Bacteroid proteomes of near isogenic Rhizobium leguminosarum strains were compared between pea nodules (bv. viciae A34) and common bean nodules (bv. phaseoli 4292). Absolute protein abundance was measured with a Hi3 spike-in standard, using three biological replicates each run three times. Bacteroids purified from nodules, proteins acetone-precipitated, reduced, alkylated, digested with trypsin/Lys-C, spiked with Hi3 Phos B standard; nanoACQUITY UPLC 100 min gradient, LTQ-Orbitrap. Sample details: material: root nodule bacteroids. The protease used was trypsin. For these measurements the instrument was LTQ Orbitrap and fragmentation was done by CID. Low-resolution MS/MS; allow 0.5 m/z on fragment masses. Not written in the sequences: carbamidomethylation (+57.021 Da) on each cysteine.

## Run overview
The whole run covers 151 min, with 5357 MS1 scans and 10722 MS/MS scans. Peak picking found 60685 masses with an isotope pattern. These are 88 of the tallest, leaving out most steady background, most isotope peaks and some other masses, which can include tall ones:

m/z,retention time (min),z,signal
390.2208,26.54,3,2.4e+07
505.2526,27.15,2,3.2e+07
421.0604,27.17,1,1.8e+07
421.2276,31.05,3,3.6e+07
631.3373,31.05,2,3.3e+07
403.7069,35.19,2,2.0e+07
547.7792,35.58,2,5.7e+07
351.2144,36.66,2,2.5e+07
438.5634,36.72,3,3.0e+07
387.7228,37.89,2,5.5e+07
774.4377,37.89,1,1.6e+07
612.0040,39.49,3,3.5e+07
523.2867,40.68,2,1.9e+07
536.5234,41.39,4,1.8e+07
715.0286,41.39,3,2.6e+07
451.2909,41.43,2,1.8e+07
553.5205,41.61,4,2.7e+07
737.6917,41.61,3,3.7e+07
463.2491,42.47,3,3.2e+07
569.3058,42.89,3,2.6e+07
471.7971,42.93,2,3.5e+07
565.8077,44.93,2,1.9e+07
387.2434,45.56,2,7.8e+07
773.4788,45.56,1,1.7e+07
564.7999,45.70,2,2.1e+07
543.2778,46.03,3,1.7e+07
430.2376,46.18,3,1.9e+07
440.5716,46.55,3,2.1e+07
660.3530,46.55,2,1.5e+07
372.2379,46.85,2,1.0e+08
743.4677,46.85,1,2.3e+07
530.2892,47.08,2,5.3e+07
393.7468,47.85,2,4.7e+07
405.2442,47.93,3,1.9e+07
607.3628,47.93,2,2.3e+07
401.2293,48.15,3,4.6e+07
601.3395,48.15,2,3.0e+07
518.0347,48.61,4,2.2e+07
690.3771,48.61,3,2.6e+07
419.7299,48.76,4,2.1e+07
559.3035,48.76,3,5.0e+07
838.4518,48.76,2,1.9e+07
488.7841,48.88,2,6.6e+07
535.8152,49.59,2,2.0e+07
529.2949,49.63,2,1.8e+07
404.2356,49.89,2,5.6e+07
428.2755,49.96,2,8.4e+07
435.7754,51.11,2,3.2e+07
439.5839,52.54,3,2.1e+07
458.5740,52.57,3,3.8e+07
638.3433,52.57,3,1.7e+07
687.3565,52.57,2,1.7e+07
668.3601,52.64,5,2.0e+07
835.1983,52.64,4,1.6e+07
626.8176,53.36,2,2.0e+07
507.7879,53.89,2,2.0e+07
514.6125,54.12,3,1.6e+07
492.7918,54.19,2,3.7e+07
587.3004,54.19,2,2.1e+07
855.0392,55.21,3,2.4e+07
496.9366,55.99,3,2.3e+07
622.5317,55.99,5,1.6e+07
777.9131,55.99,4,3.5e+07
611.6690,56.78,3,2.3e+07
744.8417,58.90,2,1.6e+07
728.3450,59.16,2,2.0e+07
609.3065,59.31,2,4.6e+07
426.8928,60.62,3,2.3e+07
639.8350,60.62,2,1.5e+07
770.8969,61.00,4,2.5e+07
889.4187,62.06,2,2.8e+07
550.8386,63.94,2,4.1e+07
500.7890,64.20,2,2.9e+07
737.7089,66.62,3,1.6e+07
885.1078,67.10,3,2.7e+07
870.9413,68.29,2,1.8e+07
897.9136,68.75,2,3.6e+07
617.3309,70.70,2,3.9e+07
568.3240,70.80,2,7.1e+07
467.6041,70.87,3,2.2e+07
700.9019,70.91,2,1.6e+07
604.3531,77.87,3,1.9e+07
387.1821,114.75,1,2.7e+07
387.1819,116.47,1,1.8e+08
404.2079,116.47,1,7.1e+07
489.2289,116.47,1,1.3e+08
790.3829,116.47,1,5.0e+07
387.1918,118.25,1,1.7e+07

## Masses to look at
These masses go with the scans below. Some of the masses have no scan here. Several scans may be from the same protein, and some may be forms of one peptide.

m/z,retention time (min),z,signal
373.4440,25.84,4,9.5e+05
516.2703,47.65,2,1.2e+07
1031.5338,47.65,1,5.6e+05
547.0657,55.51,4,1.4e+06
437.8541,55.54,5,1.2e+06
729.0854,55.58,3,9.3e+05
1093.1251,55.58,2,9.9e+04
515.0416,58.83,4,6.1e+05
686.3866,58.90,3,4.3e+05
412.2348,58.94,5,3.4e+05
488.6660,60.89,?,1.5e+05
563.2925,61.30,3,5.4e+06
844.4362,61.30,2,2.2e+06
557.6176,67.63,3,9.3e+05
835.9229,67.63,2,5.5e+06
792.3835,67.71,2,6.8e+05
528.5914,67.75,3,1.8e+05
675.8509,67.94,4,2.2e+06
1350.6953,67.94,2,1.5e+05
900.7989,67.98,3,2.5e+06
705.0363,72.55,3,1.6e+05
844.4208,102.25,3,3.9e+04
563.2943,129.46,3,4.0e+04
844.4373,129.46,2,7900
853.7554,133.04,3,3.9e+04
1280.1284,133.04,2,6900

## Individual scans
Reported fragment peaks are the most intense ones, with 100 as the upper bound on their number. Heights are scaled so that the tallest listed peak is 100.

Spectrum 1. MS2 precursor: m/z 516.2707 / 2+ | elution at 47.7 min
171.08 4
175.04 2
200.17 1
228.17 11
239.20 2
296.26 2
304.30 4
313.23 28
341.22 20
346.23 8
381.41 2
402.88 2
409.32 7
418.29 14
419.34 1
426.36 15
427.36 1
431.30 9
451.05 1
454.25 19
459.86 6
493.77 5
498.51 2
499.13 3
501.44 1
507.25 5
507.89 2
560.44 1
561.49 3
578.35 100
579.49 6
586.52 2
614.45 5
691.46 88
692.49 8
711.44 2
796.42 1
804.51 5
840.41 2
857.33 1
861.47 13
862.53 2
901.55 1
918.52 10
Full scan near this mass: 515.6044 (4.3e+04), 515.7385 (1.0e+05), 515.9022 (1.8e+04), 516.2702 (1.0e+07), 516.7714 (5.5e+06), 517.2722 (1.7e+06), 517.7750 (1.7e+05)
First choice: LGGLICNER
Probability: 0.99
Protein: Nitrogenase iron protein (GGE66_006889, A0A7X0A261)
Peak identities: 171.08 [b2], 228.17 [b3], 304.30 [y2], 313.23 [a4], 341.22 [b4], 346.23 [y5^2+], 402.88 [y6^2+], 418.29 [y3], 419.34 [y3 13C], 426.36 [a5], 431.30 [y7^2+], 454.25 [b5], 459.86 [y8^2+], 507.25 [precursor-H2O^2+], 578.35 [y4], 579.49 [y4 13C], 614.45 [b6], 691.46 [y5], 692.49 [y5 13C], 804.51 [y6], 840.41 [b8-NH3], 861.47 [y7], 862.53 [y7 13C], 918.52 [y8]

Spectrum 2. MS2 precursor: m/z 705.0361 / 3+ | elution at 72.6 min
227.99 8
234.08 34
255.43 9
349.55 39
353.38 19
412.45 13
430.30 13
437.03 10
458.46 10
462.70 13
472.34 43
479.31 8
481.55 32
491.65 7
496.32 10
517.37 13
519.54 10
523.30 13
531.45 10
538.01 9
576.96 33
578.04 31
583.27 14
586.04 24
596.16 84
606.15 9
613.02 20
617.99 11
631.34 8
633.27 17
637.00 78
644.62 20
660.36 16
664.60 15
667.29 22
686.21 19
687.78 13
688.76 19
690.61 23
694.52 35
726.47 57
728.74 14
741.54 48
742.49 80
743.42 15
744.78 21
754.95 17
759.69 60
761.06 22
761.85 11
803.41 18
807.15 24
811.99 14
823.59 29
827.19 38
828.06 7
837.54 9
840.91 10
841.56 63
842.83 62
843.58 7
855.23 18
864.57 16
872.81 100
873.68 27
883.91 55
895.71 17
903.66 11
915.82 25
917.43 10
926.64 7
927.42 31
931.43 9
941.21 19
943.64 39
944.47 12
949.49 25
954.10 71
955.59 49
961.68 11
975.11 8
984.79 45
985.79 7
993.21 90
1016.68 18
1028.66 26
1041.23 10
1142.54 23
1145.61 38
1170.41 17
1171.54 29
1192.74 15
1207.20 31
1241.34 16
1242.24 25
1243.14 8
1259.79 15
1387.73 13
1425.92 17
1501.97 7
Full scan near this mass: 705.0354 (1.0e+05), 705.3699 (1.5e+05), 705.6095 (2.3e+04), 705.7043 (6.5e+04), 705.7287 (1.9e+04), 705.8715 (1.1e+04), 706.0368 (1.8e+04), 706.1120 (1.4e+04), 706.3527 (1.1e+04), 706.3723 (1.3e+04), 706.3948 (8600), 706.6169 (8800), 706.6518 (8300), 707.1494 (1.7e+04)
First choice: [Gln->pyro-Glu]-QTDRELDLSEALAARLNSK
Probability: 0.99
Protein: Nitrogenase iron protein (GGE66_006889, A0A7X0A261)
Peak identities: 234.08 [y2], 437.03 [y8^2+], 472.34 [y9^2+], 576.96 [b10-H2O^2+], 586.04 [b10^2+], 596.16 [y16^3+], 637.00 [y12^2+], 694.52 [y13^2+], 726.47 [b6], 759.69 [y7], 827.19 [b15^2+], 841.56 [b7], 872.81 [y8], 873.68 [y8 13C], 883.91 [b16^2+], 943.64 [y9], 944.47 [y9 13C], 975.11 [b18-H2O^2+], 1387.73 [y13], 1425.92 [b13]

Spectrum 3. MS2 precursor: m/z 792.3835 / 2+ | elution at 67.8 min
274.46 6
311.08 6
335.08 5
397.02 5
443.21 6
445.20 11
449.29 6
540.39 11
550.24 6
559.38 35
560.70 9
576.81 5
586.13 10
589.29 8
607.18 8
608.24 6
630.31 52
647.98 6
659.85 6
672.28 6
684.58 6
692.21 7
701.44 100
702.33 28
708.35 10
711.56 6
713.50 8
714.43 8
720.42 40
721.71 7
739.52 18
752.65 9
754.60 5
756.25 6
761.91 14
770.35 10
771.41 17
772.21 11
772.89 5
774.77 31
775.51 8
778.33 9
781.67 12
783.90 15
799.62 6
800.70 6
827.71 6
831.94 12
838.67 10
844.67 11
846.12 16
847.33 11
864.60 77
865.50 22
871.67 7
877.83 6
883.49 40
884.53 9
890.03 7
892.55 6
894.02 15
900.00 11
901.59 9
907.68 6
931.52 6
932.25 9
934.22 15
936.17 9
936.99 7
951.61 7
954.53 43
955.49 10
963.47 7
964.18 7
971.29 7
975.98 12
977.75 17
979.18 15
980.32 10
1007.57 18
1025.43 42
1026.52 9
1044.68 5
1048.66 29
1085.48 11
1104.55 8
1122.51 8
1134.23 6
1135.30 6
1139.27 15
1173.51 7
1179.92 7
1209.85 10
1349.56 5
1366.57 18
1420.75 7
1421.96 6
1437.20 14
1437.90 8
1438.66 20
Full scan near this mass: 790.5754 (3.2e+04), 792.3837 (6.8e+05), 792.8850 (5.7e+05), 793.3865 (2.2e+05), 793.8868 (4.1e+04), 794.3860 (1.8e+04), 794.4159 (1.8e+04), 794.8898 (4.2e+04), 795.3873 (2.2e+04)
First choice: SGEMMALYAANNIAK
Probability: 0.99
Protein: Nitrogenase iron protein (GGE66_006889, A0A7X0A261)
Peak identities: 445.20 [y4], 559.38 [y5], 589.29 [b6-H2O], 607.18 [b6], 630.31 [y6], 701.44 [y7], 720.42 [b7 or y13^2+], 864.60 [y8], 883.49 [b8], 884.53 [b8 13C], 954.53 [b9], 955.49 [b9 13C], 977.75 [y9], 1007.57 [b10-H2O], 1025.43 [b10], 1026.52 [b10 13C], 1048.66 [y10], 1122.51 [b11-NH3], 1349.56 [b13-NH3], 1366.57 [b13], 1420.75 [b14-NH3], 1437.90 [b14]

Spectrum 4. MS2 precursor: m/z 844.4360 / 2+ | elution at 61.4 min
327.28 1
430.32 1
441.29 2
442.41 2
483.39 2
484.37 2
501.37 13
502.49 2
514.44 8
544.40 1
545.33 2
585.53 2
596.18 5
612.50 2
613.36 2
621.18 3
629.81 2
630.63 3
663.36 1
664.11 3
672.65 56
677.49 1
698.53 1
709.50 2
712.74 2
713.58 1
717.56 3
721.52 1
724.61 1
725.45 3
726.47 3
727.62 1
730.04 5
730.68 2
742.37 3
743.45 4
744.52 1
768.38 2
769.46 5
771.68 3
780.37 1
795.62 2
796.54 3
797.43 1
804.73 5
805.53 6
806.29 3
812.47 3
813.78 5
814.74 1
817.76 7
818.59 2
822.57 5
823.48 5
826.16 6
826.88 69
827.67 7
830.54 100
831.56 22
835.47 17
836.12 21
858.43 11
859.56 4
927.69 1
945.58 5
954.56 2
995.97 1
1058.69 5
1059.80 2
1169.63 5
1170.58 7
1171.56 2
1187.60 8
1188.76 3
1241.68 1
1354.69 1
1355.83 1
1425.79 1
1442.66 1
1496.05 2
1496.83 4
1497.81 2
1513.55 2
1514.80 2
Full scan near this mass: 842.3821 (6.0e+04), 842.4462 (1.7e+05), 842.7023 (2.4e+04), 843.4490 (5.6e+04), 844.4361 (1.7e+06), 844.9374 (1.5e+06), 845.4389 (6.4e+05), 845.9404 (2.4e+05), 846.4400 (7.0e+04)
First choice: QTDRELDLSEALAAR
Probability: 0.99
Protein: Nitrogenase iron protein (GGE66_006889, A0A7X0A261)
Peak identities: 501.37 [y5 or b4], 672.65 [y12^2+], 717.56 [y7], 725.45 [b6-H2O], 726.47 [b6-NH3], 727.62 [b6-NH3 13C], 730.04 [y13^2+], 743.45 [b6], 744.52 [b6 13C], 812.47 [y8-H2O], 830.54 [y8], 831.56 [y8 13C], 835.47 [precursor-H2O^2+], 858.43 [b7], 859.56 [b7 13C], 945.58 [y9], 1187.60 [b10 or y11], 1496.83 [b14-NH3], 1497.81 [b14-NH3 13C]

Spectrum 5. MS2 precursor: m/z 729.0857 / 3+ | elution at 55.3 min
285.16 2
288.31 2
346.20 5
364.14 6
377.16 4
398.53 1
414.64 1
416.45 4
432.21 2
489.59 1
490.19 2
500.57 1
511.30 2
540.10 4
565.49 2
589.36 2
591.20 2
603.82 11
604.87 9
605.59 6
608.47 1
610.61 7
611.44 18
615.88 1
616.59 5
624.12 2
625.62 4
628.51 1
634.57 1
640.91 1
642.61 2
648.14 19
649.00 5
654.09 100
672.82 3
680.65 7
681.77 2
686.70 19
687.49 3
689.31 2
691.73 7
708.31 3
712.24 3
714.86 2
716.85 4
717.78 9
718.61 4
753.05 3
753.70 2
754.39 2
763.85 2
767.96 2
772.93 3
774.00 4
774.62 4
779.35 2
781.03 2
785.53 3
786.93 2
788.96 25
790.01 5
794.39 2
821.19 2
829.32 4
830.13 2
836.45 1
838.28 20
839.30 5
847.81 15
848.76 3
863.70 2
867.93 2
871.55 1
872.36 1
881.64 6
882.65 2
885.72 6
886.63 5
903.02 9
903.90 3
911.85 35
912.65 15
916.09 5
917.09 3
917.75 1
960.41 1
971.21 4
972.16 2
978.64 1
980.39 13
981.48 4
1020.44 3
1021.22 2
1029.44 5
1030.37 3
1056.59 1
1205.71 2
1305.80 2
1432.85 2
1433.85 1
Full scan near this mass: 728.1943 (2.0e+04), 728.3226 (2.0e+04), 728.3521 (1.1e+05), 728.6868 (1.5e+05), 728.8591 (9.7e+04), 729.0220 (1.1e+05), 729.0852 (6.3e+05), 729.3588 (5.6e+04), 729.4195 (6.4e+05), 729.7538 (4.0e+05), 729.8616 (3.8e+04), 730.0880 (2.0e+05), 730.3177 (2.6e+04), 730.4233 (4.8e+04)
First choice: LIHFVPRDNIVQHAELRK
Probability: 0.99
Protein: Nitrogenase iron protein (GGE66_006889, A0A7X0A261)
Peak identities: 416.45 [y3], 511.30 [b4], 603.82 [b10^2+], 610.61 [b5], 616.59 [y5], 654.09 [y16^3+], 785.53 [b13^2+], 838.28 [y14^2+], 881.64 [y7], 882.65 [y7 13C], 885.72 [b15^2+], 911.85 [y15^2+], 980.39 [y16^2+], 1020.44 [b17^2+], 1205.71 [b10]

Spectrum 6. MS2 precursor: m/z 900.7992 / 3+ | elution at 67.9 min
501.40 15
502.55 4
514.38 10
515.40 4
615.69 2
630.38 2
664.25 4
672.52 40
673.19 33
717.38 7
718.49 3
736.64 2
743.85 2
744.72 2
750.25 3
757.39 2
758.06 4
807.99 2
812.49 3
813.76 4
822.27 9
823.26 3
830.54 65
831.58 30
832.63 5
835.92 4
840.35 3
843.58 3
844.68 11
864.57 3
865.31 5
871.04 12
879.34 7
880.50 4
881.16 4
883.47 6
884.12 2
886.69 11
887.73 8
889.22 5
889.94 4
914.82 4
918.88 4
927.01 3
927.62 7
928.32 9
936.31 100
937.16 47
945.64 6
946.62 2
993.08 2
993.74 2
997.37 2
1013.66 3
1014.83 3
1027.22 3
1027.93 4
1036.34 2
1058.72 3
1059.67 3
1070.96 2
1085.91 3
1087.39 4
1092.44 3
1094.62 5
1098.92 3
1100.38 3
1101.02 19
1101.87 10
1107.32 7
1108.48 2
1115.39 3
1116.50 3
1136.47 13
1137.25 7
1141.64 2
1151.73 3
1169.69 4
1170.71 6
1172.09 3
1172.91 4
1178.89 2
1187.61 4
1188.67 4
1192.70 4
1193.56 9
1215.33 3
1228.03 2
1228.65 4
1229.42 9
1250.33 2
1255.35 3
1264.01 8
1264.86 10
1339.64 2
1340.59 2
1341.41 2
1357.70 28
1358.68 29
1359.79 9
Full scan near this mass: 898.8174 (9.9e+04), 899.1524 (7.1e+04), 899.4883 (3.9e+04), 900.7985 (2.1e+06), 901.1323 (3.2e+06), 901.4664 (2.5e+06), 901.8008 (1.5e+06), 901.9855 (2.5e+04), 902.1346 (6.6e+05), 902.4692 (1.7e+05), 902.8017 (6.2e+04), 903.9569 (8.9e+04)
Compared with scan 4, the neutral mass is about 1012.52 Da heavier. Recurring here: scan 4's y7, y8, y9 and y12^2+.
First choice: LGGLICNERQTDRELDLSEALAAR
Probability: 0.99
Protein: Nitrogenase iron protein (GGE66_006889, A0A7X0A261)
Peak identities: 501.40 [y5], 502.55 [y5 13C], 630.38 [y6], 672.52 [y12^2+], 717.38 [y7], 718.49 [y7 13C], 822.27 [b14^2+], 830.54 [y8], 831.58 [y8 13C], 844.68 [y15^2+], 936.31 [b16^2+], 945.64 [y9], 946.62 [y9 13C], 1013.66 [b9], 1058.72 [y10], 1101.02 [b19^2+], 1136.47 [b20^2+], 1141.64 [b10], 1187.61 [y11], 1188.67 [y11 13C], 1357.70 [b12], 1358.68 [b12 13C]

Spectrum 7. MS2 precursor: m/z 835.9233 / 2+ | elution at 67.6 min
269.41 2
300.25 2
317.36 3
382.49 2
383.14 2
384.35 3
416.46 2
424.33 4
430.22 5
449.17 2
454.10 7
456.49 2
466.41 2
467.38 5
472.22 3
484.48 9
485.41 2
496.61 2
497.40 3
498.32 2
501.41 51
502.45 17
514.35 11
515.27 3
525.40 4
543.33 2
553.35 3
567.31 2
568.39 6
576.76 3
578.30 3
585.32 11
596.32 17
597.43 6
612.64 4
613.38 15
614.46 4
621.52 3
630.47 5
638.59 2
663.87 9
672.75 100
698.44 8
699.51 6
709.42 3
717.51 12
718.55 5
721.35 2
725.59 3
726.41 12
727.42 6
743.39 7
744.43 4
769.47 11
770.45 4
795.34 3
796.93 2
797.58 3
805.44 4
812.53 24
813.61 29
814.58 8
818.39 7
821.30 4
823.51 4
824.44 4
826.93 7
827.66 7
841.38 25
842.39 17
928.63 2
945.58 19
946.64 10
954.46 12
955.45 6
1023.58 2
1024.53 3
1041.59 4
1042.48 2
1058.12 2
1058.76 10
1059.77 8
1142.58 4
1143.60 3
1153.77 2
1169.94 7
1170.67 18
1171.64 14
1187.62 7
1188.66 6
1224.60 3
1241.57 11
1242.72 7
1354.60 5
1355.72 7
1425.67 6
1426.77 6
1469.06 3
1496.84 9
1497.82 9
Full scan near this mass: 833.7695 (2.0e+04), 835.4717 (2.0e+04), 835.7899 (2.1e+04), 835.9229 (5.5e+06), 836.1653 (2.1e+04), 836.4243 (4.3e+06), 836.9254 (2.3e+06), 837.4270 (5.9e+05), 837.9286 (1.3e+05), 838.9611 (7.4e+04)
Relative to scan 4, this peptide measures about 17.03 Da lighter. Recurring here: that scan's y7, y9 and y12^2+. Moved by the same mass: that scan's b6 to 726.41, b7 to 841.38.
First choice: [Gln->pyro-Glu]-QTDRELDLSEALAAR
Probability: 0.99
Protein: Nitrogenase iron protein (GGE66_006889, A0A7X0A261)
Peak identities: 317.36 [y3], 466.41 [b4-H2O], 467.38 [b4-NH3], 484.48 [y5-NH3 or b4], 501.41 [y5], 502.45 [y5 13C], 585.32 [a5], 596.32 [b5-NH3], 597.43 [b5-NH3 13C], 613.38 [b5], 614.46 [b5 13C], 630.47 [y6], 672.75 [y12^2+], 698.44 [a6], 709.42 [b6-NH3], 717.51 [y7], 718.55 [y7 13C], 726.41 [b6], 727.42 [b6 13C], 812.53 [y8-H2O], 823.51 [b7-H2O], 841.38 [b7], 842.39 [b7 13C], 928.63 [y9-NH3], 945.58 [y9], 946.64 [y9 13C], 954.46 [b8], 955.45 [b8 13C], 1023.58 [b9-H2O], 1024.53 [b9-NH3], 1041.59 [b9], 1042.48 [b9 13C], 1058.76 [y10], 1170.67 [b10], 1171.64 [b10 13C], 1187.62 [y11], 1188.66 [y11 13C], 1224.60 [b11-NH3], 1241.57 [b11], 1242.72 [b11 13C], 1496.84 [b14], 1497.82 [b14 13C]

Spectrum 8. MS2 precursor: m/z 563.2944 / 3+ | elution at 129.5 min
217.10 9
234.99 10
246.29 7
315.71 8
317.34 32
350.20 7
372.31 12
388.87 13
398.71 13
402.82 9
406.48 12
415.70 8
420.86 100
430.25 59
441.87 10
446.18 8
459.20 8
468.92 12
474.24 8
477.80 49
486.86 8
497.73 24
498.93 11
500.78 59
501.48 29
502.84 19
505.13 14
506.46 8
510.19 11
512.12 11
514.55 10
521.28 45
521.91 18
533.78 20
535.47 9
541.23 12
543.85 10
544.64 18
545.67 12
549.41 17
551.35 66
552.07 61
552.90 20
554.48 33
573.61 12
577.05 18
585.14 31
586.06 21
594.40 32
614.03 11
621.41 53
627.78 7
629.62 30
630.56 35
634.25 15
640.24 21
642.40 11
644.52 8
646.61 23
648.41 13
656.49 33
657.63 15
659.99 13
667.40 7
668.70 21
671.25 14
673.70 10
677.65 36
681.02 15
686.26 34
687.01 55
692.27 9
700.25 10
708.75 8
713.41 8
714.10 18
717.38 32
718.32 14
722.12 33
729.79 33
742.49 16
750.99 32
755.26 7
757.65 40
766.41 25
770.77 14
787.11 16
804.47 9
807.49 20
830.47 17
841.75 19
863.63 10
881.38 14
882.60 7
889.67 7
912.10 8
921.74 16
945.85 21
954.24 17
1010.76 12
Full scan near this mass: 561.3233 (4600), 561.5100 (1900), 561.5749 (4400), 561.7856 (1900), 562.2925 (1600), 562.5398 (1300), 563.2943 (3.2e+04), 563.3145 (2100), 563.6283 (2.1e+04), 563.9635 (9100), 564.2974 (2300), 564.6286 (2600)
The same neutral mass as scan 4, at another charge, but 68 min later. The peaks in common include that scan's y7, y8 and y13^2+.
First choice: QTDRELDLSEALAAR
Probability: 0.99
Protein: Nitrogenase iron protein (GGE66_006889, A0A7X0A261)
Peak identities: 246.29 [y2], 317.34 [y3], 372.31 [b6^2+], 501.48 [y5 or b4], 594.40 [b10^2+ or y11^2+], 686.26 [b12^2+], 717.38 [y7], 718.32 [y7 13C], 722.12 [b13^2+], 729.79 [y13^2+], 757.65 [b14^2+], 830.47 [y8]

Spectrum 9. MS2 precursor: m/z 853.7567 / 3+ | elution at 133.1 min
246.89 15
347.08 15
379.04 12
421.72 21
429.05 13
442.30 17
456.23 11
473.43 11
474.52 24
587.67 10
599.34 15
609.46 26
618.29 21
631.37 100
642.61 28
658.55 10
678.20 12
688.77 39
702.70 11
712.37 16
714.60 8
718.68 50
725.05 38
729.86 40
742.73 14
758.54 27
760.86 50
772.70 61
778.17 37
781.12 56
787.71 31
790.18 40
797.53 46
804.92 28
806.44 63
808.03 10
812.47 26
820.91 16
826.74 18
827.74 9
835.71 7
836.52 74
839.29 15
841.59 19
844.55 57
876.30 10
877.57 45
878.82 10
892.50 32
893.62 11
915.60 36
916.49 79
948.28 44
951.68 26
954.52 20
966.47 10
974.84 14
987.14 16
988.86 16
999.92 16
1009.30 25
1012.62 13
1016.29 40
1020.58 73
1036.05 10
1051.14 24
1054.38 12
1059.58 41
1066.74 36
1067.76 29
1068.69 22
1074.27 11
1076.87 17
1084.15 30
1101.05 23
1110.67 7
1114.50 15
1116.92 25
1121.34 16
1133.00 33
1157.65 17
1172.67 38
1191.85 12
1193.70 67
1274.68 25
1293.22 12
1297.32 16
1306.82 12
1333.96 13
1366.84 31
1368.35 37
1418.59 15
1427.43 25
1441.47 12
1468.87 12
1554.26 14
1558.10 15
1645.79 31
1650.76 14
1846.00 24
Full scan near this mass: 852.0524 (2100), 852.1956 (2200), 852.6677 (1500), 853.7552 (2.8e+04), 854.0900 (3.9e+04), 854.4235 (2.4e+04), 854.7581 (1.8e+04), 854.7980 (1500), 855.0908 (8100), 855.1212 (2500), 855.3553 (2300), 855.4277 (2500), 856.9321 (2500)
First choice: AQEIYIVMSGEMMALYAANNIAR
Probability: 0.90
Protein: a variant or close relative of Nitrogenase iron protein (GGE66_006889, A0A7X0A261)
Peak identities: 442.30 [b4], 473.43 [y4], 587.67 [y5], 658.55 [y6], 718.68 [b6], 729.86 [y7], 742.73 [b13^2+], 778.17 [b14^2+], 806.44 [y15^2+], 892.50 [y8], 893.62 [y8 13C], 951.68 [b17^2+], 987.14 [b18^2+], 1059.58 [y19^2+], 1076.87 [y10], 1157.65 [b21^2+]

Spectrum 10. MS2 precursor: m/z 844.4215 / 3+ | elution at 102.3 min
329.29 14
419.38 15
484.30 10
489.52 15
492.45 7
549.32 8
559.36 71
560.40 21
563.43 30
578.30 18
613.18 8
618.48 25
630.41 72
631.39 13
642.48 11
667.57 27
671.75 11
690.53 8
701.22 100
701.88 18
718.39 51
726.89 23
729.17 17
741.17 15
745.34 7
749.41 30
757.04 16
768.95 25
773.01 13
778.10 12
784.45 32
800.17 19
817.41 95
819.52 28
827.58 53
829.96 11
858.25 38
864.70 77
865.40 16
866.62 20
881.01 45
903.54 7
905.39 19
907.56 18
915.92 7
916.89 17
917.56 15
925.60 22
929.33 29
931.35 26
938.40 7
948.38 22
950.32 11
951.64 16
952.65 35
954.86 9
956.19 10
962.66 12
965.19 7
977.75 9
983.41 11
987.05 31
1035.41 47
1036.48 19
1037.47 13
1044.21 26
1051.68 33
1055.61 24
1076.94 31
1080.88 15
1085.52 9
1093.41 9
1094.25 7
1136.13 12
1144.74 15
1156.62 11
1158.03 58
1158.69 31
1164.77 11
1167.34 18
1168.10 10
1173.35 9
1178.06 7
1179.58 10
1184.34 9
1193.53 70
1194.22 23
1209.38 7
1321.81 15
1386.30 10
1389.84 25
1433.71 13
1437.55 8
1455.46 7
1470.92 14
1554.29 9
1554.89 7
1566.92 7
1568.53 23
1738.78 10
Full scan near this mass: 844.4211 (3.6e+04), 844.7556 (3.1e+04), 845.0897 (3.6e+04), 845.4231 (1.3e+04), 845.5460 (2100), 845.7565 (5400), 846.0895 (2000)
Relative to scan 3, this peptide measures about 947.49 Da heavier. Recurring here: that scan's y5, y6 and y7. Moved by the same mass: that scan's b6 to 1554.89 (b14 here).
First choice: AQEIYIVMSGEMMALYAANNIAK
Probability: 0.99
Protein: Nitrogenase iron protein (GGE66_006889, A0A7X0A261)
Peak identities: 329.29 [b3], 489.52 [y9^2+], 559.36 [y5], 560.40 [y5 13C], 630.41 [y6], 631.39 [y6 13C], 690.53 [a6], 701.22 [y7], 718.39 [b6], 768.95 [b14-H2O^2+], 778.10 [b14^2+], 817.41 [b7], 858.25 [y16^2+], 907.56 [y17^2+], 915.92 [b16^2+], 948.38 [b8], 951.64 [b17^2+], 987.05 [b18^2+], 1035.41 [b9 or b19-H2O^2+], 1044.21 [b19^2+], 1158.03 [b21^2+], 1179.58 [y11], 1193.53 [b22^2+], 1554.89 [b14]

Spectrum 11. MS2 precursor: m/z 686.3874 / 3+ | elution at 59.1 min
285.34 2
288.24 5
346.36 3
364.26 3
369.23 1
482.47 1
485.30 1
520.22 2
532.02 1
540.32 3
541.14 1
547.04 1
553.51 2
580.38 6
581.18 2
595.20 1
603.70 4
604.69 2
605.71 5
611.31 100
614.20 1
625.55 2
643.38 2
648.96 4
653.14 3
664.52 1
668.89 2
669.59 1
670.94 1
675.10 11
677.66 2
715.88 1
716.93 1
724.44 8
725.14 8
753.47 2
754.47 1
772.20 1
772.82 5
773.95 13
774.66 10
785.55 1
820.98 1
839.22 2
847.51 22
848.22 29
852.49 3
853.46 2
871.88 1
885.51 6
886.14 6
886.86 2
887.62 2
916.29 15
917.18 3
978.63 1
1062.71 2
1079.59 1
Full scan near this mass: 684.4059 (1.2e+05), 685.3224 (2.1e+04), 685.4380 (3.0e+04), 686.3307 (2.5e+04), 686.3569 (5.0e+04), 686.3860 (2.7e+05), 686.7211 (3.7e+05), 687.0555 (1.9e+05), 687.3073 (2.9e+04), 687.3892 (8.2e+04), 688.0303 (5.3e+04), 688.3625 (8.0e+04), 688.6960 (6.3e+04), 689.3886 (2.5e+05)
Against scan 5, this peptide measures about 128.09 Da lighter. The peaks in common include that scan's b10^2+ and b15^2+. Shifted by that mass, divided by the ion's charge: that scan's y3 to 288.24 (y2 here), y7 to 753.47 (y6 here), y14^2+ to 773.95 (y13^2+ here), y15^2+ to 847.51 (y14^2+ here), y16^2+ to 916.29 (y15^2+ here).
First choice: LIHFVPRDNIVQHAELR
Probability: 0.99
Protein: Nitrogenase iron protein (GGE66_006889, A0A7X0A261)
Peak identities: 288.24 [y2], 346.36 [b3-H2O], 364.26 [b3], 540.32 [y9^2+], 603.70 [b10^2+], 611.31 [y15^3+], 625.55 [y5], 648.96 [y16^3+], 653.14 [b11^2+], 724.44 [y12^2+], 753.47 [y6], 773.95 [y13^2+], 847.51 [y14^2+], 852.49 [y7], 853.46 [y7 13C], 885.51 [b15^2+], 916.29 [y15^2+]

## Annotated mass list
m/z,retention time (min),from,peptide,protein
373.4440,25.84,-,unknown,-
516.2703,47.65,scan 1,LGGLICNER,Nitrogenase iron protein (A0A7X0A261)
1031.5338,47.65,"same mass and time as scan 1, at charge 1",LGGLICNER,Nitrogenase iron protein (A0A7X0A261)
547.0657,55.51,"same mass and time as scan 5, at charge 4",LIHFVPRDNIVQHAELRK,Nitrogenase iron protein (A0A7X0A261)
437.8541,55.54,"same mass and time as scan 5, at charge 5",LIHFVPRDNIVQHAELRK,Nitrogenase iron protein (A0A7X0A261)
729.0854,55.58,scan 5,LIHFVPRDNIVQHAELRK,Nitrogenase iron protein (A0A7X0A261)
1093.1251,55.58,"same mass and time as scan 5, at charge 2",LIHFVPRDNIVQHAELRK,Nitrogenase iron protein (A0A7X0A261)
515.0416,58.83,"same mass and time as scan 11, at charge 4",LIHFVPRDNIVQHAELR,Nitrogenase iron protein (A0A7X0A261)
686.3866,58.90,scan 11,LIHFVPRDNIVQHAELR,Nitrogenase iron protein (A0A7X0A261)
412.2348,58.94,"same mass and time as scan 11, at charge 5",LIHFVPRDNIVQHAELR,Nitrogenase iron protein (A0A7X0A261)
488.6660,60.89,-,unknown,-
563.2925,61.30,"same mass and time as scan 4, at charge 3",QTDRELDLSEALAAR,Nitrogenase iron protein (A0A7X0A261)
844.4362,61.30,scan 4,QTDRELDLSEALAAR,Nitrogenase iron protein (A0A7X0A261)
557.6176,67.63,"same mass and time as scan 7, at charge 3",[Gln->pyro-Glu]-QTDRELDLSEALAAR,Nitrogenase iron protein (A0A7X0A261)
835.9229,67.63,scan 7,[Gln->pyro-Glu]-QTDRELDLSEALAAR,Nitrogenase iron protein (A0A7X0A261)
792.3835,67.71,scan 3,SGEMMALYAANNIAK,Nitrogenase iron protein (A0A7X0A261)
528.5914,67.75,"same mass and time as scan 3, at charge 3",SGEMMALYAANNIAK,Nitrogenase iron protein (A0A7X0A261)
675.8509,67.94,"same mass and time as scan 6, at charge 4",LGGLICNERQTDRELDLSEALAAR,Nitrogenase iron protein (A0A7X0A261)
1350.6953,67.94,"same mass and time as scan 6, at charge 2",LGGLICNERQTDRELDLSEALAAR,Nitrogenase iron protein (A0A7X0A261)
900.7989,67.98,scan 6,LGGLICNERQTDRELDLSEALAAR,Nitrogenase iron protein (A0A7X0A261)
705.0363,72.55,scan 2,[Gln->pyro-Glu]-QTDRELDLSEALAARLNSK,Nitrogenase iron protein (A0A7X0A261)
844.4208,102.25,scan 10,AQEIYIVMSGEMMALYAANNIAK,Nitrogenase iron protein (A0A7X0A261)
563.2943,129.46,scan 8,QTDRELDLSEALAAR,Nitrogenase iron protein (A0A7X0A261)
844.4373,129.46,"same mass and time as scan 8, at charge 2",QTDRELDLSEALAAR,Nitrogenase iron protein (A0A7X0A261)
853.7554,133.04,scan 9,AQEIYIVMSGEMMALYAANNIAR,a variant or close relative of Nitrogenase iron protein (A0A7X0A261)
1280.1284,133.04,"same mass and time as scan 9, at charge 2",AQEIYIVMSGEMMALYAANNIAR,a variant or close relative of Nitrogenase iron protein (A0A7X0A261)

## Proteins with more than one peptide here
- Scans 1, 2, 3, 4, 5, 6, 7, 8, 9, 10 and 11: 9 peptides of Nitrogenase iron protein (GGE66_006889, A0A7X0A261) or of its close relatives.